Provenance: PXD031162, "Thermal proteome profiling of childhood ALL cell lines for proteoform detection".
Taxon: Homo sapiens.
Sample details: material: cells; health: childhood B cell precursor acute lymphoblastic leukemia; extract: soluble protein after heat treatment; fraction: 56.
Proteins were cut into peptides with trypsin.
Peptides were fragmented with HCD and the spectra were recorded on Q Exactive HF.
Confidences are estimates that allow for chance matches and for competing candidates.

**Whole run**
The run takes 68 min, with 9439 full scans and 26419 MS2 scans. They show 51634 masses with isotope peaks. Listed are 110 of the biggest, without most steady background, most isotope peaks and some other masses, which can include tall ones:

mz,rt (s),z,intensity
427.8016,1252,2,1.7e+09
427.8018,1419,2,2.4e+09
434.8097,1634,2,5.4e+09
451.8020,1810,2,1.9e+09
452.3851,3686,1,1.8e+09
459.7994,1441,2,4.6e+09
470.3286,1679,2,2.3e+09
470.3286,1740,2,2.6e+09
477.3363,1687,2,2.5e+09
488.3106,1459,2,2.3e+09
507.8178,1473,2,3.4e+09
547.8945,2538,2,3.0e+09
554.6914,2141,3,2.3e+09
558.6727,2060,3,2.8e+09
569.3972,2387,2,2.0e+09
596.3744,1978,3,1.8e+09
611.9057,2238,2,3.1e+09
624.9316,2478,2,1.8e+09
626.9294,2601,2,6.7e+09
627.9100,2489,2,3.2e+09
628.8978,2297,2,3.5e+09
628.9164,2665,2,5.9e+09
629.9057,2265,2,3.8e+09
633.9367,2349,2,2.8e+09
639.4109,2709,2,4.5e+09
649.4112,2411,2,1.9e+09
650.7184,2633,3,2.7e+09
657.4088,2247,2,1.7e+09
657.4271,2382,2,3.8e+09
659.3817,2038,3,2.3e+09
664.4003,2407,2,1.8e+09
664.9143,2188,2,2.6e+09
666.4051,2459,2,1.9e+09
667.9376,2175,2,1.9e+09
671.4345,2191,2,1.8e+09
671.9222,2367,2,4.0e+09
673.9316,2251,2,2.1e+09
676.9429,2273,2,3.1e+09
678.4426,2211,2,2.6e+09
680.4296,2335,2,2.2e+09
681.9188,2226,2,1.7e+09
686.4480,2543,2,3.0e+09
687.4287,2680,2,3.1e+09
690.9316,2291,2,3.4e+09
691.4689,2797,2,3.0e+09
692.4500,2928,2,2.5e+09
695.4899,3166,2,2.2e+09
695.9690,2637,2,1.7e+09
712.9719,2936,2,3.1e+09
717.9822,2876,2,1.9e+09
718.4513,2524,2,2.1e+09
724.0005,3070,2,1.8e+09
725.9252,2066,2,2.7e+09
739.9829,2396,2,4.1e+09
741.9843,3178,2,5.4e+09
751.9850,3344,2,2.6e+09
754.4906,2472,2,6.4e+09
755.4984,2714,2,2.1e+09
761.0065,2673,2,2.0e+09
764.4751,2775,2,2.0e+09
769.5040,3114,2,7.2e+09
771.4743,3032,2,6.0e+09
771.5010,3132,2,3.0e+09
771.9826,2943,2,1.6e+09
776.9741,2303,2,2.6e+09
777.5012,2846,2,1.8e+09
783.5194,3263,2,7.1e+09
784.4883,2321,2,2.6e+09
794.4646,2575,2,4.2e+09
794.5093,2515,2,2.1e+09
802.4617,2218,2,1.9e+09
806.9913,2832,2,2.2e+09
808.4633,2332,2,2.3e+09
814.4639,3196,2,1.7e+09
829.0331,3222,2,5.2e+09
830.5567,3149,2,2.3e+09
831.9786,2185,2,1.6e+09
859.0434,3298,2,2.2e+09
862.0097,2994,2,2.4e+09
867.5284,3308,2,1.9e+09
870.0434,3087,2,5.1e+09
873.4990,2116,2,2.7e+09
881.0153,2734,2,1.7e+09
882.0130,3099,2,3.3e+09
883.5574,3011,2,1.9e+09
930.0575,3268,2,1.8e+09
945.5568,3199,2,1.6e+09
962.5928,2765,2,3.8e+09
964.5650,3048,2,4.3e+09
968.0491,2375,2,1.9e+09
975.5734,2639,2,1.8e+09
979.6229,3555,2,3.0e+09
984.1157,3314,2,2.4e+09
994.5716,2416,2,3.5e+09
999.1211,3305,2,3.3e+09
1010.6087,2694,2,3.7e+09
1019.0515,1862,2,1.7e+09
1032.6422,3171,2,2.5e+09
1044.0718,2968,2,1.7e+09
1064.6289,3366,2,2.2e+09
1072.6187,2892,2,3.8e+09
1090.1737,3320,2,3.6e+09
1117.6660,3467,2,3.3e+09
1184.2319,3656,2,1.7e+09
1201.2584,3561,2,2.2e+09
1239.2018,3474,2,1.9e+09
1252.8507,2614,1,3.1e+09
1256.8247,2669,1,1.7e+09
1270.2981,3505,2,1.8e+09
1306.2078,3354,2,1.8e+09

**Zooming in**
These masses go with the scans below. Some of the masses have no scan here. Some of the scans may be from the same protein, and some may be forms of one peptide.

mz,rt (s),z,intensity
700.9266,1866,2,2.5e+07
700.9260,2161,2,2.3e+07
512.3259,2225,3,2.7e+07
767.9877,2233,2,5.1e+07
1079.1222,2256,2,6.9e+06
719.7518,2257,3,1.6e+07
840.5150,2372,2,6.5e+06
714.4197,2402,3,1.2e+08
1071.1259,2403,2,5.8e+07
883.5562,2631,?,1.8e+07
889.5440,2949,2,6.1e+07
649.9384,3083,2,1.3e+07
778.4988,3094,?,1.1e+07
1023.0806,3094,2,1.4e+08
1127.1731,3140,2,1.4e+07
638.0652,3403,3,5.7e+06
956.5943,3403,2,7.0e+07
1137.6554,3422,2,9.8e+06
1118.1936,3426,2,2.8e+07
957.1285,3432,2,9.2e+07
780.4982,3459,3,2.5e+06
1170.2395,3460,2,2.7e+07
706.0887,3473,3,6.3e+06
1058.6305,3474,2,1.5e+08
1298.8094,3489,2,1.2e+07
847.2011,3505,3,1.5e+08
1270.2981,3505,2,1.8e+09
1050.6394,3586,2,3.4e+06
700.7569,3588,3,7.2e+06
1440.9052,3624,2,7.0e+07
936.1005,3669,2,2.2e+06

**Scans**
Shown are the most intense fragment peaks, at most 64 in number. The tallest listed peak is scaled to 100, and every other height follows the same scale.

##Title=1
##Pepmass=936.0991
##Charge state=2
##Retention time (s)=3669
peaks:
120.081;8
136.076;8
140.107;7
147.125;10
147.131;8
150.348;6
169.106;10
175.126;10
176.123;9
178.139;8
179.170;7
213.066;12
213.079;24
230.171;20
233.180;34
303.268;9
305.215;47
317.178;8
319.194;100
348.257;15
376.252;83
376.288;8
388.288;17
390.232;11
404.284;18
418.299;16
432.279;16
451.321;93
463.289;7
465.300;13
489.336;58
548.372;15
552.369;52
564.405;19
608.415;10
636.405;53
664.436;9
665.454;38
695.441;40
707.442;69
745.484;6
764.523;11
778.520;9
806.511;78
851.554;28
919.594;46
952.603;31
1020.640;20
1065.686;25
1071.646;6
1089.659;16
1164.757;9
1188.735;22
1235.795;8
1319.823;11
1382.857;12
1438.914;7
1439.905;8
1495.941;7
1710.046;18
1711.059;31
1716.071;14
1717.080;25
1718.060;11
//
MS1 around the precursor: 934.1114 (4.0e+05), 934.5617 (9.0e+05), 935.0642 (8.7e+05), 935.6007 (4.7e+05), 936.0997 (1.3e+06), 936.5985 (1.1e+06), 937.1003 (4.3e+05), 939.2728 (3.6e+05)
Annotated peaks: 451.321 -> y1 +K[+304.2071], 552.369 -> y2 +T, 665.454 -> y3 +L, 764.523 -> y4 +V, 851.554 -> y5 +S, 952.603 -> y6 +T, 1065.686 -> y7 +L, 1164.757 -> y8 +V, 1235.795 -> y9 +A, 1382.857 -> y10 +F, 1495.941 -> y11 +I, 376.252 -> b1 +[+304.2071]-A, 489.336 -> b2 +I, 636.405 -> b3 +F, 707.442 -> b4 +A, 806.511 -> b5 +V, 919.594 -> b6 +L, 1020.640 -> b7 +T, 1319.823 -> b10 +SVL, 1089.659 -> b8-H2O, 1188.735 -> b9-H2O, 348.257 -> a1, 608.415 -> a3, 778.520 -> a5, 120.081 -> immonium F, 305.215 -> cleaved tag
Rank 1: [+304.2071]-AIFAVLTSVLTK[+304.2071]
How sure: very high, 99%

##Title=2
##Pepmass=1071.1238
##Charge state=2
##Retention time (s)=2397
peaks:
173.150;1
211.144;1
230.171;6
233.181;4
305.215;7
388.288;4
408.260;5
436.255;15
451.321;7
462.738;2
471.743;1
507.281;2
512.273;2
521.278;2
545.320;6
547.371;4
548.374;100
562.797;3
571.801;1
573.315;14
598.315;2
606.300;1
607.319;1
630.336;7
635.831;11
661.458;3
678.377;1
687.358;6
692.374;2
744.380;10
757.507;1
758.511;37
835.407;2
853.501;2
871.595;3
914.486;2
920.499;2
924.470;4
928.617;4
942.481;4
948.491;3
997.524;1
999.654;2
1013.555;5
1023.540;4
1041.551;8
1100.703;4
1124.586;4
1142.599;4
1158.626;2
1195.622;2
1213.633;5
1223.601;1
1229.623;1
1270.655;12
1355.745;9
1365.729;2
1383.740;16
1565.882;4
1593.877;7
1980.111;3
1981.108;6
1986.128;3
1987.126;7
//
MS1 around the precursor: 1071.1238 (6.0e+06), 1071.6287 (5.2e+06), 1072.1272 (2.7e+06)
Annotated peaks: 451.321 -> y1 +K[+304.2071], 548.374 -> y2 +P, 661.458 -> y3 +L, 758.511 -> y4 +P, 871.595 -> y5 +L, 928.617 -> y6 +G, 999.654 -> y7 +A, 1100.703 -> y8 +T, 853.501 -> y15 2+, 436.255 -> b1 +[+304.2071]-M, 573.315 -> b2 +H, 630.336 -> b3 +G, 687.358 -> b4 +G, 744.380 -> b5 +G, 942.481 -> b7 +PT, 1041.551 -> b8 +V, 521.278 -> b8 2+, 1142.599 -> b9 +T, 571.801 -> b9 2+, 1213.633 -> b10 +A, 607.319 -> b10 2+, 1270.655 -> b11 +G, 635.831 -> b11 2+, 1383.740 -> b12 +L, 692.374 -> b12 2+, 1593.877 -> b14 +PL, 924.470 -> b7-H2O, 1023.540 -> b8-H2O, 512.273 -> b8-H2O 2+, 1124.586 -> b9-H2O, 562.797 -> b9-H2O 2+, 1195.622 -> b10-H2O, 598.315 -> b10-H2O 2+, 1365.729 -> b12-H2O, 408.260 -> a1, 545.320 -> a2, 914.486 -> a7, 1013.555 -> a8, 1355.745 -> a12, 1565.882 -> a14, 211.144 -> int LP, 305.215 -> cleaved tag
Rank 1: [+304.2071]-MHGGGPTVTAGLPLPK[+304.2071]
How sure: very high, 99%

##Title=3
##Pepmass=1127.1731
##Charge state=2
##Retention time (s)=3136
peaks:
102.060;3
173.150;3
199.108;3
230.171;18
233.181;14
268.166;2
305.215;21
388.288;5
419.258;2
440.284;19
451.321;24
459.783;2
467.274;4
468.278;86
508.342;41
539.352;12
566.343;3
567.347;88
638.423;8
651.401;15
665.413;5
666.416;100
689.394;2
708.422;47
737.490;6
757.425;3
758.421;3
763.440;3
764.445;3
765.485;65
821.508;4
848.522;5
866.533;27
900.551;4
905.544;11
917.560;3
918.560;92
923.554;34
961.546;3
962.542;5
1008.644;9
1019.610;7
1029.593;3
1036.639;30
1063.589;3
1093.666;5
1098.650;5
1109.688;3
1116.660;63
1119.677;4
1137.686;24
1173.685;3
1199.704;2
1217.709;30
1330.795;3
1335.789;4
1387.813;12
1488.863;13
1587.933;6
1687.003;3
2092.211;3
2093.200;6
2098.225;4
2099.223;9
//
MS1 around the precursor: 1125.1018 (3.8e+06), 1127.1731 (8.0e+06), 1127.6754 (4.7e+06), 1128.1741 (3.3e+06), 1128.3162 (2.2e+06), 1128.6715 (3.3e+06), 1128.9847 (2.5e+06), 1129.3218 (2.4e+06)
Annotated peaks: 451.321 -> y1 +K[+304.2071], 508.342 -> y2 +G, 651.401 -> y3 +E[+14.0157], 708.422 -> y4 +G, 821.508 -> y5 +L, 918.560 -> y6 +P, 1019.610 -> y7 +T, 1116.660 -> y8 +P, 1217.709 -> y9 +T, 1330.795 -> y10 +I, 1387.813 -> y11 +G, 1488.863 -> y12 +T, 1587.933 -> y13 +V, 1687.003 -> y14 +V, 468.278 -> b1 +[+304.2071]-Y, 567.347 -> b2 +V, 666.416 -> b3 +V, 765.485 -> b4 +V, 866.533 -> b5 +T, 923.554 -> b6 +G, 1036.639 -> b7 +I, 1137.686 -> b8 +T, 1335.789 -> b10 +PT, 900.551 -> y6-H2O, 1098.650 -> y8-H2O, 1199.704 -> y9-H2O, 848.522 -> b5-H2O, 905.544 -> b6-H2O, 1119.677 -> b8-H2O, 440.284 -> a1, 539.352 -> a2, 638.423 -> a3, 737.490 -> a4, 1008.644 -> a7, 1109.688 -> a8, 199.108 -> int TP, 268.166 -> int PLG, 305.215 -> cleaved tag
Rank 1: [+304.2071]-YVVVTGITPTPLGE[+14.0157]GK[+304.2071]
How sure: high, 90%

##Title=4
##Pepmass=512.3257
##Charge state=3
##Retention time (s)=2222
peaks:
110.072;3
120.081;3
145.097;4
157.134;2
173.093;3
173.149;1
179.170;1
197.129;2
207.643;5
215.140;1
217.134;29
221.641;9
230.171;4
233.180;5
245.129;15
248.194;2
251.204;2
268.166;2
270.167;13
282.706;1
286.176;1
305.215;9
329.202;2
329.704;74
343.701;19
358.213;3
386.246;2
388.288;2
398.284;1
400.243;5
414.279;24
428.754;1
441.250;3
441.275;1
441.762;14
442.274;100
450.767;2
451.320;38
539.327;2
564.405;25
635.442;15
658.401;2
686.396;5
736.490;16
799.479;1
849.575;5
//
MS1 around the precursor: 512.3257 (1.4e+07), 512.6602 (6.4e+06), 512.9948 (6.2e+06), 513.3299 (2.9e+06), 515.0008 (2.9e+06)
Annotated peaks: 451.320 -> y1 +K[+304.2071], 564.405 -> y2 +L, 282.706 -> y2 2+, 635.442 -> y3 +A, 736.490 -> y4 +T, 849.575 -> y5 +L, 442.274 -> b1 +[+304.2071]-H, 221.641 -> b1 2+, 539.327 -> b2 +P, 270.167 -> b2 2+, 686.396 -> b3 +F, 343.701 -> b3 2+, 799.479 -> b4 +L, 400.243 -> b4 2+, 450.767 -> b5 2+ +T, 441.762 -> b5-H2O 2+, 414.279 -> a1, 658.401 -> a3, 145.097 -> int TA-CO, 173.093 -> int TA, 197.129 -> int LT-H2O, 215.140 -> int LT, 217.134 -> int PF-CO, 245.129 -> int PF, 268.166 -> int LTA-H2O, 286.176 -> int LTA, 358.213 -> int PFL, 110.072 -> immonium H, 120.081 -> immonium F, 305.215 -> cleaved tag
Rank 1: [+304.2071]-HPFLTALK[+304.2071]
How sure: very high, 99%

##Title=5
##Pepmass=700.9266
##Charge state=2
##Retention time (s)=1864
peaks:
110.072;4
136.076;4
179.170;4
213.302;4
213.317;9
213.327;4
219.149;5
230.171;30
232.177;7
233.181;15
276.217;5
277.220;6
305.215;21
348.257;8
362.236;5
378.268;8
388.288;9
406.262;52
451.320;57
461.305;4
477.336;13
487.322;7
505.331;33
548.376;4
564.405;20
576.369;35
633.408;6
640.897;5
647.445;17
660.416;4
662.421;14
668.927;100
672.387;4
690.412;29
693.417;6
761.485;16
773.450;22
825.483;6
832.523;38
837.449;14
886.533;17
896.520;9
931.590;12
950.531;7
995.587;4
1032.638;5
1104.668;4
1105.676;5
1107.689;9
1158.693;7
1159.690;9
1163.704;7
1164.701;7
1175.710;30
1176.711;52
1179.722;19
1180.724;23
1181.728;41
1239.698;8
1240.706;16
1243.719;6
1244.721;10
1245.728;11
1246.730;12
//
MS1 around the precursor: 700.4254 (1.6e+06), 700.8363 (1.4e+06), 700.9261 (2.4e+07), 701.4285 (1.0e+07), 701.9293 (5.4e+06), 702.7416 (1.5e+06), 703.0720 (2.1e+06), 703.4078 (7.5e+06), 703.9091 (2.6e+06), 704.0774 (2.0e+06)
Annotated peaks: 451.320 -> y1 +K[+304.2071], 564.405 -> y2 +I, 825.483 -> y4 +NM[+15.9949], 896.520 -> y5 +A, 995.587 -> y6 +V, 406.262 -> b1 +[+304.2071]-T, 505.331 -> b2 +V, 576.369 -> b3 +A, 690.412 -> b4 +N, 837.449 -> b5 +M[+15.9949], 950.531 -> b6 +I, 647.445 -> y3-CH4SO, 761.485 -> y4-CH4SO, 832.523 -> y5-CH4SO, 931.590 -> y6-CH4SO, 487.322 -> b2-H2O, 773.450 -> b5-CH4SO, 886.533 -> b6-CH4SO, 378.268 -> a1, 477.336 -> a2, 548.376 -> a3, 662.421 -> a4, 668.927 -> prec-CH4SO 2+, 305.215 -> cleaved tag
Rank 1: [+304.2071]-TVANM[+15.9949]IK[+304.2071]
How sure: very high, 99%

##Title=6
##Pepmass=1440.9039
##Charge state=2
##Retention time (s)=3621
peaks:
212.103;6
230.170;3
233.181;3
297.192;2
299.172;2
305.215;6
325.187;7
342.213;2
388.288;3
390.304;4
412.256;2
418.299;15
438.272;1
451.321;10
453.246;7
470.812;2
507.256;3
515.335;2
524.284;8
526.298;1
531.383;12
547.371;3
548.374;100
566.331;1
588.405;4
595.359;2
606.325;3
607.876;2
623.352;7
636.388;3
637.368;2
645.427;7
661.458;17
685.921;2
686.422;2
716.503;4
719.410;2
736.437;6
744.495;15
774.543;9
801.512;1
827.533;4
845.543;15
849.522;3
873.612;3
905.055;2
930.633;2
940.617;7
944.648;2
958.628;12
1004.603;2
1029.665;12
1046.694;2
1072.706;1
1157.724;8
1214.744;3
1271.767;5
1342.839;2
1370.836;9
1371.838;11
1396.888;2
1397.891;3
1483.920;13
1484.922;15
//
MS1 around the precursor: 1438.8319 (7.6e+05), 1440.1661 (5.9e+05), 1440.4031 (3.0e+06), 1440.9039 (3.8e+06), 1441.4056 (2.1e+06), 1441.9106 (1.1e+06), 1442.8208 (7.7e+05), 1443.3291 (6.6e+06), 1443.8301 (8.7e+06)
Annotated peaks: 451.321 -> y1 +K[+304.2071], 548.374 -> y2 +P, 661.458 -> y3 +L, 774.543 -> y4 +L, 873.612 -> y5 +V, 944.648 -> y6 +A, 1072.706 -> y7 +Q, 1396.888 -> y10 +PNI, 418.299 -> b1 +[+304.2071]-L, 531.383 -> b2 +L, 588.405 -> b3 +G, 645.427 -> b4 +G, 744.495 -> b5 +V, 845.543 -> b6 +T, 958.628 -> b7 +I, 1029.665 -> b8 +A, 1157.724 -> b9 +Q, 1214.744 -> b10 +G, 1271.767 -> b11 +G, 1370.836 -> b12 +V, 1483.920 -> b13 +L, 827.533 -> b6-H2O, 940.617 -> b7-H2O, 390.304 -> a1, 716.503 -> a5, 930.633 -> a7, 1342.839 -> a12, 212.103 -> int PN, 299.172 -> int QAV, 325.187 -> int LPN, 412.256 -> int IQAV, 438.272 -> int LPNI, 453.246 -> int PNIQ, 524.284 -> int PNIQA, 623.352 -> int PNIQAV, 305.215 -> cleaved tag, 1371.838 -> b12 iso1, 1397.891 -> y10 iso1, 1484.922 -> b13 iso1
Rank 1: [+304.2071]-LLGGVTIAQGGVLPNIQAVLLPK[+304.2071] via the M+1 peak
How sure: high, 90%

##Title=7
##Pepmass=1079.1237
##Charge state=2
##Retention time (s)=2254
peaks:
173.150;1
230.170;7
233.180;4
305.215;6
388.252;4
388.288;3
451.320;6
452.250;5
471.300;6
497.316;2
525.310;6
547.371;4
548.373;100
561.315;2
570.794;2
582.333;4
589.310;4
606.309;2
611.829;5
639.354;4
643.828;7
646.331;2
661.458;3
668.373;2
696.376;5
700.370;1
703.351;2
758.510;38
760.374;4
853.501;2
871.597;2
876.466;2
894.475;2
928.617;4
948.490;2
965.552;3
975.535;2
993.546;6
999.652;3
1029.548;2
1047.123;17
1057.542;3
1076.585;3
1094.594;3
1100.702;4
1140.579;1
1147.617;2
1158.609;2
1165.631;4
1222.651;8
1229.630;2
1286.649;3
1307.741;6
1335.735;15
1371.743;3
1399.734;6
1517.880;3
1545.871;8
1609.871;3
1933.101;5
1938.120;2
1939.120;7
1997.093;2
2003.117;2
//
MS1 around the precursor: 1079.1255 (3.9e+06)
Against scan 2, the neutral mass is about 16.00 Da heavier. The peaks in common include that scan's y2, y3, y4, y5, y6, y7, y8 and y15 2+. Shifted by that mass: scan 2's b1 to 452.250, b2 to 589.310, b3 to 646.331, b4 to 703.351, b5 to 760.374.
Annotated peaks: 451.320 -> y1 +K[+304.2071], 548.373 -> y2 +P, 661.458 -> y3 +L, 758.510 -> y4 +P, 871.597 -> y5 +L, 928.617 -> y6 +G, 999.652 -> y7 +A, 1100.702 -> y8 +T, 853.501 -> y15 2+, 452.250 -> b1 +[+304.2071]-M[+15.9949], 589.310 -> b2 +H, 646.331 -> b3 +G, 703.351 -> b4 +G, 760.374 -> b5 +G, 1057.542 -> b8 +PTV, 1229.630 -> b10 +TA, 1286.649 -> b11 +G, 643.828 -> b11 2+, 1399.734 -> b12 +L, 700.370 -> b12 2+, 1609.871 -> b14 +PL, 525.310 -> b2-CH4SO, 582.333 -> b3-CH4SO, 639.354 -> b4-CH4SO, 696.376 -> b5-CH4SO, 894.475 -> b7-CH4SO, 993.546 -> b8-CH4SO, 1094.594 -> b9-CH4SO, 1140.579 -> b9-H2O, 570.794 -> b9-H2O 2+, 1165.631 -> b10-CH4SO, 606.309 -> b10-H2O 2+, 1222.651 -> b11-CH4SO, 1335.735 -> b12-CH4SO, 1545.871 -> b14-CH4SO, 561.315 -> a2, 1029.548 -> a8, 1371.743 -> a12, 1047.123 -> prec-CH4SO 2+, 305.215 -> cleaved tag
Rank 1: [+304.2071]-M[+15.9949]HGGGPTVTAGLPLPK[+304.2071]
How sure: very high, 99%

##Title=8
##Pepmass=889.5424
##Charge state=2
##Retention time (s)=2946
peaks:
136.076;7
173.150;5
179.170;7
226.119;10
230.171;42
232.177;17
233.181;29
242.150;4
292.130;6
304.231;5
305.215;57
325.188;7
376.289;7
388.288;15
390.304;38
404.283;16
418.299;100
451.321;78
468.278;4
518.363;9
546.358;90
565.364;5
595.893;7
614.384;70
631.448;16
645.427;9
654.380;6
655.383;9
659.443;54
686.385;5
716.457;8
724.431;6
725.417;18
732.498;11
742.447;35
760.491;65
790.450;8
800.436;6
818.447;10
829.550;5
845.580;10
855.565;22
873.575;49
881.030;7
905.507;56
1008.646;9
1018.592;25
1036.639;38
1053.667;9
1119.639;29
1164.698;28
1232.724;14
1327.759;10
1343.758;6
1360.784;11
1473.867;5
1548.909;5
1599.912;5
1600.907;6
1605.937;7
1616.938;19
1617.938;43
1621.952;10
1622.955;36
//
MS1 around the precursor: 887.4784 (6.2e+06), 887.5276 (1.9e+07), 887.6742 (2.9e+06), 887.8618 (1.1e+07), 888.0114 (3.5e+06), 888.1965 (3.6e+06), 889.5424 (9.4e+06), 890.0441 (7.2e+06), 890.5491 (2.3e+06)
Annotated peaks: 451.321 -> y1 +K[+304.2071], 614.384 -> y2 +Y, 742.447 -> y3 +Q, 905.507 -> y4 +Y, 1018.592 -> y5 +L, 1119.639 -> y6 +T, 1232.724 -> y7 +L, 1360.784 -> y8 +Q, 418.299 -> b1 +[+304.2071]-L, 546.358 -> b2 +Q, 659.443 -> b3 +L, 760.491 -> b4 +T, 873.575 -> b5 +L, 1036.639 -> b6 +Y, 1164.698 -> b7 +Q, 1327.759 -> b8 +Y, 724.431 -> y3-H2O, 725.417 -> y3-NH3, 1343.758 -> y8-NH3, 855.565 -> b5-H2O, 390.304 -> a1, 518.363 -> a2, 631.448 -> a3, 732.498 -> a4, 845.580 -> a5, 1008.646 -> a6, 881.030 -> prec-NH3 2+, 242.150 -> int QL, 292.130 -> int YQ, 136.076 -> immonium Y, 305.215 -> cleaved tag
Rank 1: [+304.2071]-LQLTLYQYK[+304.2071]
How sure: very high, 99%

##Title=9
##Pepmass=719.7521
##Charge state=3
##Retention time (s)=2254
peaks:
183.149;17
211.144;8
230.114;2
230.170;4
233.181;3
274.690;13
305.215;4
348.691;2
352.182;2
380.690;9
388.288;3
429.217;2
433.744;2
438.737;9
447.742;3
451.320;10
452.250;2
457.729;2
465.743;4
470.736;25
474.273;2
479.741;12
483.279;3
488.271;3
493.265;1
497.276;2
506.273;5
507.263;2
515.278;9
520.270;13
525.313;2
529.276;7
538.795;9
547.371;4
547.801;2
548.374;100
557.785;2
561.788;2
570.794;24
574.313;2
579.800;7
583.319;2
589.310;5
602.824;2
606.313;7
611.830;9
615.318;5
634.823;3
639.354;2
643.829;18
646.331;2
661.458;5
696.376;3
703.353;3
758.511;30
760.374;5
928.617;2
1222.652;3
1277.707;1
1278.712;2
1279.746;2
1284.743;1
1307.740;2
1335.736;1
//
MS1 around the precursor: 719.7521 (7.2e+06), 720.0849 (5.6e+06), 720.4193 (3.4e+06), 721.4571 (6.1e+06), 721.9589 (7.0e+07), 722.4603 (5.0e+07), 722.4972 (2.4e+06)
The same neutral mass as scan 7, at another charge and at about the same time. Shared peaks include scan 7's b4, b5, b11 2+, y1, y2, y3, y4 and y6.
Annotated peaks: 451.320 -> y1 +K[+304.2071], 548.374 -> y2 +P, 274.690 -> y2 2+, 661.458 -> y3 +L, 758.511 -> y4 +P, 928.617 -> y6 +GL, 452.250 -> b1 +[+304.2071]-M[+15.9949], 589.310 -> b2 +H, 646.331 -> b3 +G, 703.353 -> b4 +G, 352.182 -> b4 2+, 760.374 -> b5 +G, 380.690 -> b5 2+, 429.217 -> b6 2+ +P, 479.741 -> b7 2+ +T, 529.276 -> b8 2+ +V, 579.800 -> b9 2+ +T, 615.318 -> b10 2+ +A, 643.829 -> b11 2+ +G, 525.313 -> b2-CH4SO, 639.354 -> b4-CH4SO, 696.376 -> b5-CH4SO, 470.736 -> b7-H2O 2+, 520.270 -> b8-H2O 2+, 570.794 -> b9-H2O 2+, 606.313 -> b10-H2O 2+, 1222.652 -> b11-CH4SO, 634.823 -> b11-H2O 2+, 1335.736 -> b12-CH4SO, 183.149 -> int LP-CO, 211.144 -> int LP, 230.114 -> int TAG, 305.215 -> cleaved tag
Rank 1: [+304.2071]-M[+15.9949]HGGGPTVTAGLPLPK[+304.2071]
How sure: very high, 99%

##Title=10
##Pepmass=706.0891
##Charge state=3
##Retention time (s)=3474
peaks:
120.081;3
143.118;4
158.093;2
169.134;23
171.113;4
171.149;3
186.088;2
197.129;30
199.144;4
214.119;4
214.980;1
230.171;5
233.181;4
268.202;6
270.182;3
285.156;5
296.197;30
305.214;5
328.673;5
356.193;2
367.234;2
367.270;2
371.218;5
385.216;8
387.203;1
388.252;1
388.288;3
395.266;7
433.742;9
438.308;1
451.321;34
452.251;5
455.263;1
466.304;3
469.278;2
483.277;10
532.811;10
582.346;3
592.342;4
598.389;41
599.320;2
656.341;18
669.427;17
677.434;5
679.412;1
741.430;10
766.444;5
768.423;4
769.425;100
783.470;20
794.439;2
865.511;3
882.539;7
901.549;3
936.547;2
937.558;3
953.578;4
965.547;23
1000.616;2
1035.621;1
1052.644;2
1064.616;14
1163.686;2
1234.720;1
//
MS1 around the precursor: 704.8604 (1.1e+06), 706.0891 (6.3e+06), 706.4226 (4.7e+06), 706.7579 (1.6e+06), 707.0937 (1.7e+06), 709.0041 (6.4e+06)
Annotated peaks: 451.321 -> y1 +K[+304.2071], 598.389 -> y2 +F, 669.427 -> y3 +A, 783.470 -> y4 +N, 882.539 -> y5 +V, 953.578 -> y6 +A, 1052.644 -> y7 +V, 452.251 -> b1 +[+304.2071]-M[+15.9949], 599.320 -> b2 +F, 656.341 -> b3 +G, 769.425 -> b4 +I, 965.547 -> b6 +PV, 1064.616 -> b7 +V, 1163.686 -> b8 +V, 1234.720 -> b9 +A, 766.444 -> y4-NH3, 865.511 -> y5-NH3, 936.547 -> y6-NH3, 1035.621 -> y7-NH3, 592.342 -> b3-CH4SO, 901.549 -> b6-CH4SO, 1000.616 -> b7-CH4SO, 741.430 -> a4, 937.558 -> a6, 143.118 -> int GI-CO, 158.093 -> int NA-CO, 169.134 -> int PV-CO, 171.113 -> int GI, 171.149 -> int VV-CO, 186.088 -> int NA, 197.129 -> int PV, 199.144 -> int VV, 214.119 -> int VN, 270.182 -> int VVA, 285.156 -> int AVN, 296.197 -> int PVV, 356.193 -> int AVNA, 367.234 -> int GIPV, 395.266 -> int PVVV, 466.304 -> int PVVVA, 120.081 -> immonium F, 305.214 -> cleaved tag
Rank 1: [+304.2071]-M[+15.9949]FGIPVVVAVNAFK[+304.2071]
How sure: very high, 99%

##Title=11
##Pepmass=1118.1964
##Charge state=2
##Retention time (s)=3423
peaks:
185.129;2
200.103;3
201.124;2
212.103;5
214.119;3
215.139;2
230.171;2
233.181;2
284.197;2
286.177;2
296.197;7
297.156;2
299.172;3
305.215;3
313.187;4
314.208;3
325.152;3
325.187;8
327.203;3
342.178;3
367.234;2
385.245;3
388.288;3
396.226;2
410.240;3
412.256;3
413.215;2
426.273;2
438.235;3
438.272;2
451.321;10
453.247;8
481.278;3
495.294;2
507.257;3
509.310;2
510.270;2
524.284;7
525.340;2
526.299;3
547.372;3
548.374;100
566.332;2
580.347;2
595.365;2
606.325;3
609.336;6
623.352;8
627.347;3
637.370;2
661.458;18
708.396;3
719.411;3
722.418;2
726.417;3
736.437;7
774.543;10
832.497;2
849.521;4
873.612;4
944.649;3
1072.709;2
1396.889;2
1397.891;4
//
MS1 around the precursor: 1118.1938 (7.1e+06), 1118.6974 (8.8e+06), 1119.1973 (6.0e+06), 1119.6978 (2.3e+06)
Annotated peaks: 451.321 -> y1 +K[+304.2071], 548.374 -> y2 +P, 661.458 -> y3 +L, 774.543 -> y4 +L, 873.612 -> y5 +V, 944.649 -> y6 +A, 1072.709 -> y7 +Q, 1396.889 -> y10 +PNI, 201.124 -> b2 +VT, 314.208 -> b3 +I, 385.245 -> b4 +A, 627.347 -> b7 +QGG, 726.417 -> b8 +V, 296.197 -> b3-H2O, 367.234 -> b4-H2O, 495.294 -> b5-H2O, 609.336 -> b7-H2O, 185.129 -> int IA, 200.103 -> int AQ, 212.103 -> int PN, 214.119 -> int GGV, 215.139 -> int TI, 284.197 -> int AVL, 286.177 -> int TIA, 299.172 -> int QAV, 313.187 -> int IAQ, 325.187 -> int LPN, 327.203 -> int GGVL, 342.178 -> int QGGV, 412.256 -> int IQAV, 438.272 -> int LPNI, 453.247 -> int PNIQ, 524.284 -> int PNIQA, 623.352 -> int PNIQAV, 305.215 -> cleaved tag
Rank 1: VTIAQGGVLPNIQAVLLPK[+304.2071]
How sure: very high, 99%

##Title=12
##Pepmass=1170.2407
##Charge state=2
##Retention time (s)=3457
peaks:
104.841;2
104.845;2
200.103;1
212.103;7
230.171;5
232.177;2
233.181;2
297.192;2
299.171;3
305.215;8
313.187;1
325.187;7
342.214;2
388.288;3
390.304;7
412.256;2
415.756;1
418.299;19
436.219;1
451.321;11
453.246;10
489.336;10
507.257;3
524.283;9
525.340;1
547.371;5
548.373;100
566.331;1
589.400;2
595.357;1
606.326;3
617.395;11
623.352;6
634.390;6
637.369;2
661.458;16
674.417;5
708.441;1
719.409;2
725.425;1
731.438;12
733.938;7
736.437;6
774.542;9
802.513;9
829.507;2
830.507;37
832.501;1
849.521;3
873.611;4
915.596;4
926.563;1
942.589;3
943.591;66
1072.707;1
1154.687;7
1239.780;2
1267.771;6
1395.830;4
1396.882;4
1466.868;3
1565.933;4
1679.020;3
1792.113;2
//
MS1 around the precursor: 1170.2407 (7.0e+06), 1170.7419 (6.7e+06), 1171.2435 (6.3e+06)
Relative to scan 11, the neutral mass is about 104.09 Da heavier. The peaks in common include that scan's y1, y2, y3, y4, y5, y7 and y10. Moved by the same mass: that scan's b3 to 418.299 (b1 here), b4 to 489.336 (b2 here), b7 to 731.438 (b5 here), b8 to 830.507 (b6 here).
Annotated peaks: 451.321 -> y1 +K[+304.2071], 548.373 -> y2 +P, 661.458 -> y3 +L, 774.542 -> y4 +L, 873.611 -> y5 +V, 1072.707 -> y7 +QA, 1396.882 -> y10 +PNI, 418.299 -> b1 +[+304.2071]-I, 489.336 -> b2 +A, 617.395 -> b3 +Q, 674.417 -> b4 +G, 731.438 -> b5 +G, 830.507 -> b6 +V, 943.591 -> b7 +L, 1154.687 -> b9 +PN, 1267.771 -> b10 +I, 1395.830 -> b11 +Q, 1466.868 -> b12 +A, 1565.933 -> b13 +V, 1679.020 -> b14 +L, 1792.113 -> b15 +L, 926.563 -> b7-NH3, 390.304 -> a1, 589.400 -> a3, 802.513 -> a6, 915.596 -> a7, 1239.780 -> a10, 200.103 -> int AQ, 212.103 -> int PN, 299.171 -> int QAV, 313.187 -> int IQA, 325.187 -> int LPN, 412.256 -> int IQAV, 453.246 -> int PNIQ, 524.283 -> int PNIQA, 623.352 -> int PNIQAV, 305.215 -> cleaved tag
Rank 1: [+304.2071]-IAQGGVLPNIQAVLLPK[+304.2071]
How sure: very high, 99%

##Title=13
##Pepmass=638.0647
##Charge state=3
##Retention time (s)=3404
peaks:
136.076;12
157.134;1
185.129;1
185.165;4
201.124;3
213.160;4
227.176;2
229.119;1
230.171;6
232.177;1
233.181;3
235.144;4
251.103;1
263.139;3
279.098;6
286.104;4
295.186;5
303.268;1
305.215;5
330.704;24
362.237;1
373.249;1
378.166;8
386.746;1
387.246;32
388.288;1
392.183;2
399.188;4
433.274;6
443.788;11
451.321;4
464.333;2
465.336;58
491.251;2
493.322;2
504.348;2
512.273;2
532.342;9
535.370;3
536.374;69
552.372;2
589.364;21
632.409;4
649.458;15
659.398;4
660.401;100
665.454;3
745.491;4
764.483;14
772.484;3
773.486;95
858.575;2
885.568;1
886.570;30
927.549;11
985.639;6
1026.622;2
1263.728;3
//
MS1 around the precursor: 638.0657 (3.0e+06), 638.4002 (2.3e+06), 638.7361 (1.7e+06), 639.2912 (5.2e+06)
Annotated peaks: 451.321 -> y1 +K[+304.2071], 552.372 -> y2 +T, 665.454 -> y3 +L, 927.549 -> y5 +FD, 1026.622 -> y6 +V, 362.237 -> b1 +[+304.2071]-G, 433.274 -> b2 +A, 532.342 -> b3 +V, 589.364 -> b4 +G, 660.401 -> b5 +A, 773.486 -> b6 +L, 886.570 -> b7 +L, 985.639 -> b8 +V, 504.348 -> a3, 632.409 -> a5, 745.491 -> a6, 858.575 -> a7, 157.134 -> int AL-CO, 185.129 -> int AL, 185.165 -> int LV-CO, 201.124 -> int DL-CO, 213.160 -> int LV, 227.176 -> int LL, 229.119 -> int DL, 305.215 -> cleaved tag
Rank 1: [+304.2071]-GAVGALLVFDLTK[+304.2071]
How sure: very high, 99%

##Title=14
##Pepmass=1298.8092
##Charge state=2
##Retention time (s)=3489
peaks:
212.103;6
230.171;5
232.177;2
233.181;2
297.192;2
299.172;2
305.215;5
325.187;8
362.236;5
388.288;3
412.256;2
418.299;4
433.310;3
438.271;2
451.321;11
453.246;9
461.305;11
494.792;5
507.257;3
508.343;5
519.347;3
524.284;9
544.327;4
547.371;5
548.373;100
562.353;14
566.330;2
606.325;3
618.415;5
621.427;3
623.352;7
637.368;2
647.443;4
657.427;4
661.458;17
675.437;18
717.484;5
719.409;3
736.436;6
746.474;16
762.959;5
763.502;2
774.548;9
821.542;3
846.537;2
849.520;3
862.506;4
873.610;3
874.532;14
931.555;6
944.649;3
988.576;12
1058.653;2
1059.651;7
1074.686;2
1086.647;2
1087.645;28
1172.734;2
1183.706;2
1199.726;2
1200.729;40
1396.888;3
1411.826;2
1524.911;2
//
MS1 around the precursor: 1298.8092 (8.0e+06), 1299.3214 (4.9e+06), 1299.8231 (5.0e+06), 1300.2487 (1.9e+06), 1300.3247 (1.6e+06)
Compared with scan 12, this peptide measures about 257.14 Da heavier. The peaks in common include scan 12's y1, y2, y3, y4, y5 and y10. Moved by the same mass: that scan's b1 to 675.437 (b4 here), b2 to 746.474 (b5 here), b3 to 874.532 (b6 here), b4 to 931.555 (b7 here), b5 to 988.576 (b8 here).
Annotated peaks: 451.321 -> y1 +K[+304.2071], 548.373 -> y2 +P, 661.458 -> y3 +L, 774.548 -> y4 +L, 873.610 -> y5 +V, 944.649 -> y6 +A, 1396.888 -> y10, 362.236 -> b1 +[+304.2071]-G, 461.305 -> b2 +V, 562.353 -> b3 +T, 675.437 -> b4 +I, 746.474 -> b5 +A, 874.532 -> b6 +Q, 931.555 -> b7 +G, 988.576 -> b8 +G, 1087.645 -> b9 +V, 1200.729 -> b10 +L, 1411.826 -> b12 +PN, 1524.911 -> b13 +I, 1059.651 -> y18-H2O 2+, 657.427 -> b4-H2O, 1183.706 -> b10-NH3, 433.310 -> a2, 647.443 -> a4, 846.537 -> a6, 1172.734 -> a10, 212.103 -> int PN, 299.172 -> int QAV, 325.187 -> int LPN, 412.256 -> int IQAV, 438.271 -> int LPNI, 453.246 -> int PNIQ, 524.284 -> int PNIQA, 623.352 -> int PNIQAV, 305.215 -> cleaved tag
Rank 1: [+304.2071]-GVTIAQGGVLPNIQAVLLPK[+304.2071]
How sure: very high, 99%

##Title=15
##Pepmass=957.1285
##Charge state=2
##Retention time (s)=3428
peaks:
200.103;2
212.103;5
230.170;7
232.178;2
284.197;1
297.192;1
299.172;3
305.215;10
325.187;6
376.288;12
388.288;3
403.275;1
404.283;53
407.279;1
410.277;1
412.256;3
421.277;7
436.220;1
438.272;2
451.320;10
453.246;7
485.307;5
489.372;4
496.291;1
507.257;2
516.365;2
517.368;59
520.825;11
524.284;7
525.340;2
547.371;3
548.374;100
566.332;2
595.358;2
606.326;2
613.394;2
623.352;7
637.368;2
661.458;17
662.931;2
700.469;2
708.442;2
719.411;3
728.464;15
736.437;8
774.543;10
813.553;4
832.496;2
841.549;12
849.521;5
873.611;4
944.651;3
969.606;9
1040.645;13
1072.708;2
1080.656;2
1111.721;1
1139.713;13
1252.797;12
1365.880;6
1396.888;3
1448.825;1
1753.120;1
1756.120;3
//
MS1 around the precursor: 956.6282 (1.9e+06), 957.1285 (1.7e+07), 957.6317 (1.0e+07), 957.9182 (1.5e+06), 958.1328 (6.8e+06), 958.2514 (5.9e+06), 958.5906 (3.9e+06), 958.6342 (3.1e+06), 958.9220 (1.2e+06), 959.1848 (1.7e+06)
Relative to scan 11, the neutral mass is about 322.14 Da lighter. Recurring here: that scan's y1, y2, y3, y4, y5, y6, y7 and y10. Moved by the same mass: scan 11's b8 to 404.283 (b1 here).
Annotated peaks: 451.320 -> y1 +K[+304.2071], 548.374 -> y2 +P, 661.458 -> y3 +L, 774.543 -> y4 +L, 873.611 -> y5 +V, 944.651 -> y6 +A, 1072.708 -> y7 +Q, 1396.888 -> y10 +PNI, 404.283 -> b1 +[+304.2071]-V, 517.368 -> b2 +L, 728.464 -> b4 +PN, 841.549 -> b5 +I, 969.606 -> b6 +Q, 1040.645 -> b7 +A, 1139.713 -> b8 +V, 1252.797 -> b9 +L, 1365.880 -> b10 +L, 376.288 -> a1, 489.372 -> a2, 700.469 -> a4, 813.553 -> a5, 1111.721 -> a8, 200.103 -> int QA, 212.103 -> int PN, 284.197 -> int AVL, 299.172 -> int QAV, 325.187 -> int LPN, 412.256 -> int IQAV, 438.272 -> int LPNI, 453.246 -> int PNIQ, 524.284 -> int PNIQA, 623.352 -> int PNIQAV, 305.215 -> cleaved tag
Rank 1: [+304.2071]-VLPNIQAVLLPK[+304.2071]
How sure: very high, 99%

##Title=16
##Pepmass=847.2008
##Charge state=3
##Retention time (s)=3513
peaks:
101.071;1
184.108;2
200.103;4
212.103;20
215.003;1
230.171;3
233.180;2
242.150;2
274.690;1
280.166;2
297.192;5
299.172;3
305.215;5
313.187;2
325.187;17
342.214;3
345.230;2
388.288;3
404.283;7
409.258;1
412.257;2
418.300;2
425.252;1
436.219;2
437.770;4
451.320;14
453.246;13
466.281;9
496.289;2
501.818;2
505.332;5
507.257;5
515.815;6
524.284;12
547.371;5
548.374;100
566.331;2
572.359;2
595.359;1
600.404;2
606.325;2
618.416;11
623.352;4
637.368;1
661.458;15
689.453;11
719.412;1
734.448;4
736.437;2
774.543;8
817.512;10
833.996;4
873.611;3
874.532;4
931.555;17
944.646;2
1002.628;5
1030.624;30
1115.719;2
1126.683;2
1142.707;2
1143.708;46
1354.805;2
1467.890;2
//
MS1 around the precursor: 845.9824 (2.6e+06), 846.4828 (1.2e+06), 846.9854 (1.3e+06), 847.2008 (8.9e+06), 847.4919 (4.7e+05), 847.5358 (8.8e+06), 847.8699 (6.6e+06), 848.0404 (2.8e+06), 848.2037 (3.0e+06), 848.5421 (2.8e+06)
Relative to scan 11, the neutral mass is about 304.20 Da heavier. The peaks in common include scan 11's y1, y2, y3, y4, y5 and y6. Shifted by that mass: scan 11's b2 to 505.332, b3 to 618.416, b4 to 689.453, b7 to 931.555, b8 to 1030.624.
Annotated peaks: 451.320 -> y1 +K[+304.2071], 548.374 -> y2 +P, 274.690 -> y2 2+, 661.458 -> y3 +L, 774.543 -> y4 +L, 873.611 -> y5 +V, 944.646 -> y6 +A, 404.283 -> b1 +[+304.2071]-V, 505.332 -> b2 +T, 618.416 -> b3 +I, 689.453 -> b4 +A, 817.512 -> b5 +Q, 874.532 -> b6 +G, 931.555 -> b7 +G, 1030.624 -> b8 +V, 1143.708 -> b9 +L, 1354.805 -> b11 +PN, 1467.890 -> b12 +I, 600.404 -> b3-H2O, 1126.683 -> b9-NH3, 1002.628 -> a8, 1115.719 -> a9, 184.108 -> int PN-CO, 200.103 -> int AQ, 212.103 -> int PN, 242.150 -> int IQ, 299.172 -> int QAV, 313.187 -> int IAQ, 325.187 -> int LPN, 412.257 -> int IQAV, 453.246 -> int PNIQ, 524.284 -> int PNIQA, 623.352 -> int PNIQAV, 101.071 -> immonium Q, 305.215 -> cleaved tag
Rank 1: [+304.2071]-VTIAQGGVLPNIQAVLLPK[+304.2071]
How sure: very high, 99%

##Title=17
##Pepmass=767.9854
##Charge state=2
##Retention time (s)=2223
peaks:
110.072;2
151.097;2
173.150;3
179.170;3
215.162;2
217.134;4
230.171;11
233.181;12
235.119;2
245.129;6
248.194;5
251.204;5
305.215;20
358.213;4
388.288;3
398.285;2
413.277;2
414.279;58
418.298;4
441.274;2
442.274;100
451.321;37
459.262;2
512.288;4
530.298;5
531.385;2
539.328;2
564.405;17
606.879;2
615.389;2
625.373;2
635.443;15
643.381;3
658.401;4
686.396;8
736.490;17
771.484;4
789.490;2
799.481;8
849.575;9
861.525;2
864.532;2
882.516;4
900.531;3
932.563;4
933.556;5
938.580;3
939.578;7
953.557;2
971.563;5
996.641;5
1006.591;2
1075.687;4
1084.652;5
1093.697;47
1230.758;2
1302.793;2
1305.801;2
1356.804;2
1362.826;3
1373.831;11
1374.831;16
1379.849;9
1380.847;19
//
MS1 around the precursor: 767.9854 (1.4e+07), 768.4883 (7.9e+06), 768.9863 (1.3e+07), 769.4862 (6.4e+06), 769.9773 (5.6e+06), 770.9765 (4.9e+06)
Same neutral mass as scan 4, at another charge and at about the same time. Shared peaks include scan 4's b2, b3, b4, y1, y2, y3, y4 and y5.
Annotated peaks: 451.321 -> y1 +K[+304.2071], 564.405 -> y2 +L, 635.443 -> y3 +A, 736.490 -> y4 +T, 849.575 -> y5 +L, 996.641 -> y6 +F, 1093.697 -> y7 +P, 442.274 -> b1 +[+304.2071]-H, 539.328 -> b2 +P, 686.396 -> b3 +F, 799.481 -> b4 +L, 900.531 -> b5 +T, 971.563 -> b6 +A, 1084.652 -> b7 +L, 1075.687 -> y7-H2O, 882.516 -> b5-H2O, 953.557 -> b6-H2O, 414.279 -> a1, 658.401 -> a3, 771.484 -> a4, 217.134 -> int PF-CO, 245.129 -> int PF, 358.213 -> int PFL, 459.262 -> int PFLT, 530.298 -> int PFLTA, 643.381 -> int PFLTAL, 110.072 -> immonium H, 305.215 -> cleaved tag
Rank 1: [+304.2071]-HPFLTALK[+304.2071]
How sure: very high, 99%

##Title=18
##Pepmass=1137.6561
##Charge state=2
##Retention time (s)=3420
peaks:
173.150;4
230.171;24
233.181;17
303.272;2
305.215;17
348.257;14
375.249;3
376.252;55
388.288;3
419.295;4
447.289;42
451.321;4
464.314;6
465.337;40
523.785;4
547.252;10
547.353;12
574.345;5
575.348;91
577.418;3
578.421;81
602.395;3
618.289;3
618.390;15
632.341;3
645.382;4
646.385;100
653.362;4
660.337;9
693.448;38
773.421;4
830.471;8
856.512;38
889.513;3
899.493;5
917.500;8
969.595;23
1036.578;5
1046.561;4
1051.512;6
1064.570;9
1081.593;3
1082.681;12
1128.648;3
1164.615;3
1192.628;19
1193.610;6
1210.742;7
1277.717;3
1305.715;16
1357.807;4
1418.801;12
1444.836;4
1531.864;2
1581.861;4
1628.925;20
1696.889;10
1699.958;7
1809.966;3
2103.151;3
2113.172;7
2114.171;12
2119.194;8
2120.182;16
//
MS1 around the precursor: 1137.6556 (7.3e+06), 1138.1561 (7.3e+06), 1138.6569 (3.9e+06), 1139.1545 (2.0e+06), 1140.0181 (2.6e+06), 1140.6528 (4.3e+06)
Annotated peaks: -
Rank 1: not identified

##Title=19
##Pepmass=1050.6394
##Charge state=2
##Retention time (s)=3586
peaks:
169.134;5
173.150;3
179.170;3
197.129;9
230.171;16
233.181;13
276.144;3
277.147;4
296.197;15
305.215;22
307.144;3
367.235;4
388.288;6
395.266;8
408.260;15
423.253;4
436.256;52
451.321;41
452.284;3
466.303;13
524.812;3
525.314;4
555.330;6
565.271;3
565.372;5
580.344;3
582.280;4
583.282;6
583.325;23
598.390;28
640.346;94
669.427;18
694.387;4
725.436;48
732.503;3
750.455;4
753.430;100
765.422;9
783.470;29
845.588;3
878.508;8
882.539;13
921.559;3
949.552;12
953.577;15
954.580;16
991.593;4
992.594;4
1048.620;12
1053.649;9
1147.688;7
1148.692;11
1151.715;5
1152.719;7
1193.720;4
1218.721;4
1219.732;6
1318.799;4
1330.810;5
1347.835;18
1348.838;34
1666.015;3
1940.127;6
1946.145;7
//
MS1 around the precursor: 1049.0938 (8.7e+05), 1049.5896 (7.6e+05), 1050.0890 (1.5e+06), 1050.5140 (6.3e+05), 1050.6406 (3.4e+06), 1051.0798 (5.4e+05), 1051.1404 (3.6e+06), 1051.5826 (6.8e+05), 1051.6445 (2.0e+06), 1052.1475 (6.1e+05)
Against scan 10, the neutral mass is about 15.98 Da lighter. Shared peaks include that scan's y1, y2, y3, y4, y5 and y6. Shifted by that mass: scan 10's b2 to 583.325, b3 to 640.346, b4 to 753.430, b6 to 949.552, b7 to 1048.620.
Annotated peaks: 451.321 -> y1 +K[+304.2071], 598.390 -> y2 +F, 669.427 -> y3 +A, 783.470 -> y4 +N, 882.539 -> y5 +V, 953.577 -> y6 +A, 1151.715 -> y8 +VV, 1347.835 -> y10 +PV, 436.256 -> b1 +[+304.2071]-M, 583.325 -> b2 +F, 640.346 -> b3 +G, 753.430 -> b4 +I, 949.552 -> b6 +PV, 1048.620 -> b7 +V, 1147.688 -> b8 +V, 1218.721 -> b9 +A, 1330.810 -> y10-NH3, 408.260 -> a1, 555.330 -> a2, 725.436 -> a4, 921.559 -> a6, 169.134 -> int PV-CO, 197.129 -> int PV, 296.197 -> int PVV, 367.235 -> int GIPV, 395.266 -> int PVVV, 466.303 -> int PVVVA, 565.372 -> int PVVVAV, 305.215 -> cleaved tag, 954.580 -> y6 iso1, 1152.719 -> y8 iso1, 1219.732 -> b9 iso1
Rank 1: [+304.2071]-MFGIPVVVAVNAFK[+304.2071]
How sure: high, 90%

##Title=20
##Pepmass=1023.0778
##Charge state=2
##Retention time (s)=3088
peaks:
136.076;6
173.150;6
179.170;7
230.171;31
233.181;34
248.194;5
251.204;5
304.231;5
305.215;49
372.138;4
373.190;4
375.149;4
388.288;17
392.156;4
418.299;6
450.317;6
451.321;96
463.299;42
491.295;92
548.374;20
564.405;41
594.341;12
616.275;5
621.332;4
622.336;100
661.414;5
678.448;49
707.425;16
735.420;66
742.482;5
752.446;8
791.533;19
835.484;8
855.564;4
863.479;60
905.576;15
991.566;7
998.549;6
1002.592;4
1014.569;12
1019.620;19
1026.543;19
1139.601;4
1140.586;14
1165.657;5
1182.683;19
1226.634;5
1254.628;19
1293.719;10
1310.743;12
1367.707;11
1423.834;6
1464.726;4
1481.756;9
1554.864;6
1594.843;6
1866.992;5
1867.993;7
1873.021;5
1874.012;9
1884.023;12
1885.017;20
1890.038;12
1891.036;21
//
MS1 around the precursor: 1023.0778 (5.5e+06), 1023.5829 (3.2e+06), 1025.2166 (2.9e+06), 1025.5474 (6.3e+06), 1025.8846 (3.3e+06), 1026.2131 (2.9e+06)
Annotated peaks: 451.321 -> y1 +K[+304.2071], 564.405 -> y2 +L, 678.448 -> y3 +N, 791.533 -> y4 +L, 905.576 -> y5 +N, 1019.620 -> y6 +N, 1182.683 -> y7 +Y, 1310.743 -> y8 +Q, 1423.834 -> y9 +I, 1554.864 -> y10 +M, 491.295 -> b1 +[+304.2071]-W, 622.336 -> b2 +M, 735.420 -> b3 +I, 863.479 -> b4 +Q, 1026.543 -> b5 +Y, 1140.586 -> b6 +N, 1254.628 -> b7 +N, 1367.707 -> b8 +L, 1481.756 -> b9 +N, 1594.843 -> b10 +L, 1002.592 -> y6-NH3, 1165.657 -> y7-NH3, 1293.719 -> y8-NH3, 1464.726 -> b9-NH3, 463.299 -> a1, 594.341 -> a2, 707.425 -> a3, 835.484 -> a4, 998.549 -> a5, 1226.634 -> a7, 1014.569 -> prec-NH3 2+, 373.190 -> int MIQ, 392.156 -> int YNN, 136.076 -> immonium Y, 305.215 -> cleaved tag
Rank 1: [+304.2071]-WMIQYNNLNLK[+304.2071]
How sure: very high, 99%

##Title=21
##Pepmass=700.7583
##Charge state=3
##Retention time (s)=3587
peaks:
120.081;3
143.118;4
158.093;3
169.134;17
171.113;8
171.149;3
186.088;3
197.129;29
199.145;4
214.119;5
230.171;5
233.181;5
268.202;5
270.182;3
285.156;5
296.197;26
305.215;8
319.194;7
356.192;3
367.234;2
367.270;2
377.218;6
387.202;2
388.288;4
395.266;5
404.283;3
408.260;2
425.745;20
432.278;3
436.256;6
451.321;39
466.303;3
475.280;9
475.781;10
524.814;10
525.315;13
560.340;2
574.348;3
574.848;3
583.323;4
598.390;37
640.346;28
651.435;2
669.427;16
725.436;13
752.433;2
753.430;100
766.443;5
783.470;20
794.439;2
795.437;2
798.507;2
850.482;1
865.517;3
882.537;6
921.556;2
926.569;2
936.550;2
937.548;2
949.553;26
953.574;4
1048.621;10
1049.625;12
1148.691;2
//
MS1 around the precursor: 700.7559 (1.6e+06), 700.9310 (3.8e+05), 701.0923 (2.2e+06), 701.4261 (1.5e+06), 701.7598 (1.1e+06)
The same neutral mass as scan 19, at another charge and at about the same time. Recurring here: scan 19's b6, b7, y1, y2, y3, y4, y5 and y6.
Annotated peaks: 451.321 -> y1 +K[+304.2071], 598.390 -> y2 +F, 669.427 -> y3 +A, 783.470 -> y4 +N, 882.537 -> y5 +V, 953.574 -> y6 +A, 436.256 -> b1 +[+304.2071]-M, 583.323 -> b2 +F, 640.346 -> b3 +G, 753.430 -> b4 +I, 850.482 -> b5 +P, 949.553 -> b6 +V, 1048.621 -> b7 +V, 766.443 -> y4-NH3, 865.517 -> y5-NH3, 936.550 -> y6-NH3, 408.260 -> a1, 725.436 -> a4, 921.556 -> a6, 143.118 -> int GI-CO, 158.093 -> int NA-CO, 169.134 -> int PV-CO, 171.113 -> int GI, 171.149 -> int VV-CO, 186.088 -> int NA, 197.129 -> int PV, 199.145 -> int VV, 214.119 -> int VN, 270.182 -> int VVA, 285.156 -> int AVN, 296.197 -> int PVV, 356.192 -> int AVNA, 367.234 -> int GIPV, 395.266 -> int PVVV, 466.303 -> int PVVVA, 120.081 -> immonium F, 305.215 -> cleaved tag, 937.548 -> y6-NH3 iso1, 1049.625 -> b7 iso1
Rank 1: [+304.2071]-MFGIPVVVAVNAFK[+304.2071]
How sure: very high, 99%

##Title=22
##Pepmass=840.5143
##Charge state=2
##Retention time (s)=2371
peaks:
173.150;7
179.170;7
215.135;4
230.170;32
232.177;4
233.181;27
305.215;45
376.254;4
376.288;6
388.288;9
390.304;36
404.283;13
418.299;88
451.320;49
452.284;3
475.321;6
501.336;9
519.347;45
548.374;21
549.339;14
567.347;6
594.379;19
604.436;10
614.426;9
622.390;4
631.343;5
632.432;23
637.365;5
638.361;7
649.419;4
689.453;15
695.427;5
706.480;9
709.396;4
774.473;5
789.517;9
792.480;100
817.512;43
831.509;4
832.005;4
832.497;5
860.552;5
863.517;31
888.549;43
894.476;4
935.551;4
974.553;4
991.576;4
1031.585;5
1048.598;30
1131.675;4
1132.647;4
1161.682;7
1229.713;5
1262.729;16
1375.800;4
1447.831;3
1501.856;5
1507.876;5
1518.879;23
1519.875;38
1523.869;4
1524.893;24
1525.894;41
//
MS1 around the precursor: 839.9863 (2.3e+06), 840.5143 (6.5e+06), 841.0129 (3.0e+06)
Annotated peaks: 451.320 -> y1 +K[+304.2071], 594.379 -> y2 +E[+14.0157], 695.427 -> y3 +T, 792.480 -> y4 +P, 863.517 -> y5 +A, 991.576 -> y6 +Q, 1048.598 -> y7 +G, 1161.682 -> y8 +I, 1262.729 -> y9 +T, 418.299 -> b1 +[+304.2071]-I, 519.347 -> b2 +T, 632.432 -> b3 +I, 689.453 -> b4 +G, 817.512 -> b5 +Q, 888.549 -> b6 +A, 1229.713 -> b9 +PTE[+14.0157], 774.473 -> y4-H2O, 974.553 -> y6-NH3, 501.336 -> b2-H2O, 614.426 -> b3-H2O, 390.304 -> a1, 604.436 -> a3, 789.517 -> a5, 860.552 -> a6, 831.509 -> prec-H2O 2+, 832.005 -> prec-NH3 2+, 305.215 -> cleaved tag
Rank 1: [+304.2071]-ITIGQAPTE[+14.0157]K[+304.2071]
How sure: high, 90%

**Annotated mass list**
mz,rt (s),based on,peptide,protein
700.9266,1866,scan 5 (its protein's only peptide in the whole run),[+304.2071]-TVANM[+15.9949]IK[+304.2071],SKP1 (rests on one peptide)
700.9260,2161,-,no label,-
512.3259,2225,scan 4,[+304.2071]-HPFLTALK[+304.2071],AKT1 (or a close relative)
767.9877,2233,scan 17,[+304.2071]-HPFLTALK[+304.2071],AKT1 (or a close relative)
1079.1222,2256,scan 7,[+304.2071]-M[+15.9949]HGGGPTVTAGLPLPK[+304.2071],MTHFD1
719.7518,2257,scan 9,[+304.2071]-M[+15.9949]HGGGPTVTAGLPLPK[+304.2071],MTHFD1
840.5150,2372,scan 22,[+304.2071]-ITIGQAPTE[+14.0157]K[+304.2071],MTHFD1
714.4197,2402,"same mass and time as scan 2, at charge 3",[+304.2071]-MHGGGPTVTAGLPLPK[+304.2071],MTHFD1
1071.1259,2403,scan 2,[+304.2071]-MHGGGPTVTAGLPLPK[+304.2071],MTHFD1
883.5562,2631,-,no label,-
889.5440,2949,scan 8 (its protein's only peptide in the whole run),[+304.2071]-LQLTLYQYK[+304.2071],PTGES2 (rests on one peptide)
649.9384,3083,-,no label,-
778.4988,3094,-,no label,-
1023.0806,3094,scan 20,[+304.2071]-WMIQYNNLNLK[+304.2071],MTHFD1
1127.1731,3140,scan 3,[+304.2071]-YVVVTGITPTPLGE[+14.0157]GK[+304.2071],MTHFD1
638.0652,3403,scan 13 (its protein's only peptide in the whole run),[+304.2071]-GAVGALLVFDLTK[+304.2071],RAB25 (rests on one peptide)
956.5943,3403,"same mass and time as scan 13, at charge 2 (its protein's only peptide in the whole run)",[+304.2071]-GAVGALLVFDLTK[+304.2071],RAB25 (rests on one peptide)
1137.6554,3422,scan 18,no label,-
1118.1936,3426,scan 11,VTIAQGGVLPNIQAVLLPK[+304.2071],H2AC1 (or a close relative)
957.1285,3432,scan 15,[+304.2071]-VLPNIQAVLLPK[+304.2071],H2AC1 (or a close relative)
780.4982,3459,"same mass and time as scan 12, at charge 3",[+304.2071]-IAQGGVLPNIQAVLLPK[+304.2071],H2AC1 (or a close relative)
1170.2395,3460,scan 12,[+304.2071]-IAQGGVLPNIQAVLLPK[+304.2071],H2AC1 (or a close relative)
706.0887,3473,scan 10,[+304.2071]-M[+15.9949]FGIPVVVAVNAFK[+304.2071],MTHFD1
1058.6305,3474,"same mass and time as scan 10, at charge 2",[+304.2071]-M[+15.9949]FGIPVVVAVNAFK[+304.2071],MTHFD1
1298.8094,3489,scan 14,[+304.2071]-GVTIAQGGVLPNIQAVLLPK[+304.2071],H2AC1 (or a close relative)
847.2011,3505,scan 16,[+304.2071]-VTIAQGGVLPNIQAVLLPK[+304.2071],H2AC1 (or a close relative)
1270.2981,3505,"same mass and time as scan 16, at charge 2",[+304.2071]-VTIAQGGVLPNIQAVLLPK[+304.2071],H2AC1 (or a close relative)
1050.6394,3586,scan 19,[+304.2071]-MFGIPVVVAVNAFK[+304.2071],MTHFD1
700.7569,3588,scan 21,[+304.2071]-MFGIPVVVAVNAFK[+304.2071],MTHFD1
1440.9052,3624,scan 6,[+304.2071]-LLGGVTIAQGGVLPNIQAVLLPK[+304.2071] via the M+1 peak,H2AC1 (or a close relative)
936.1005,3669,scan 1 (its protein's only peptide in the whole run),[+304.2071]-AIFAVLTSVLTK[+304.2071],GTF3C3 (rests on one peptide)

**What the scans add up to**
- Scans 2, 3, 7, 9, 10, 19, 20, 21 and 22: 5 peptides of C-1-tetrahydrofolate synthase, cytoplasmic (MTHFD1, P11586). These scans cover residues 303-313, 371-386, 544-553, 706-721 and 747-760 of its 935 residues.
- Scans 6, 11, 12, 14, 15 and 16: 5 peptides of Histone H2A type 1-A (H2AC1, Q96QV6). These scans cover residues 97-119 of its 131 residues. Each could also come from a close relative.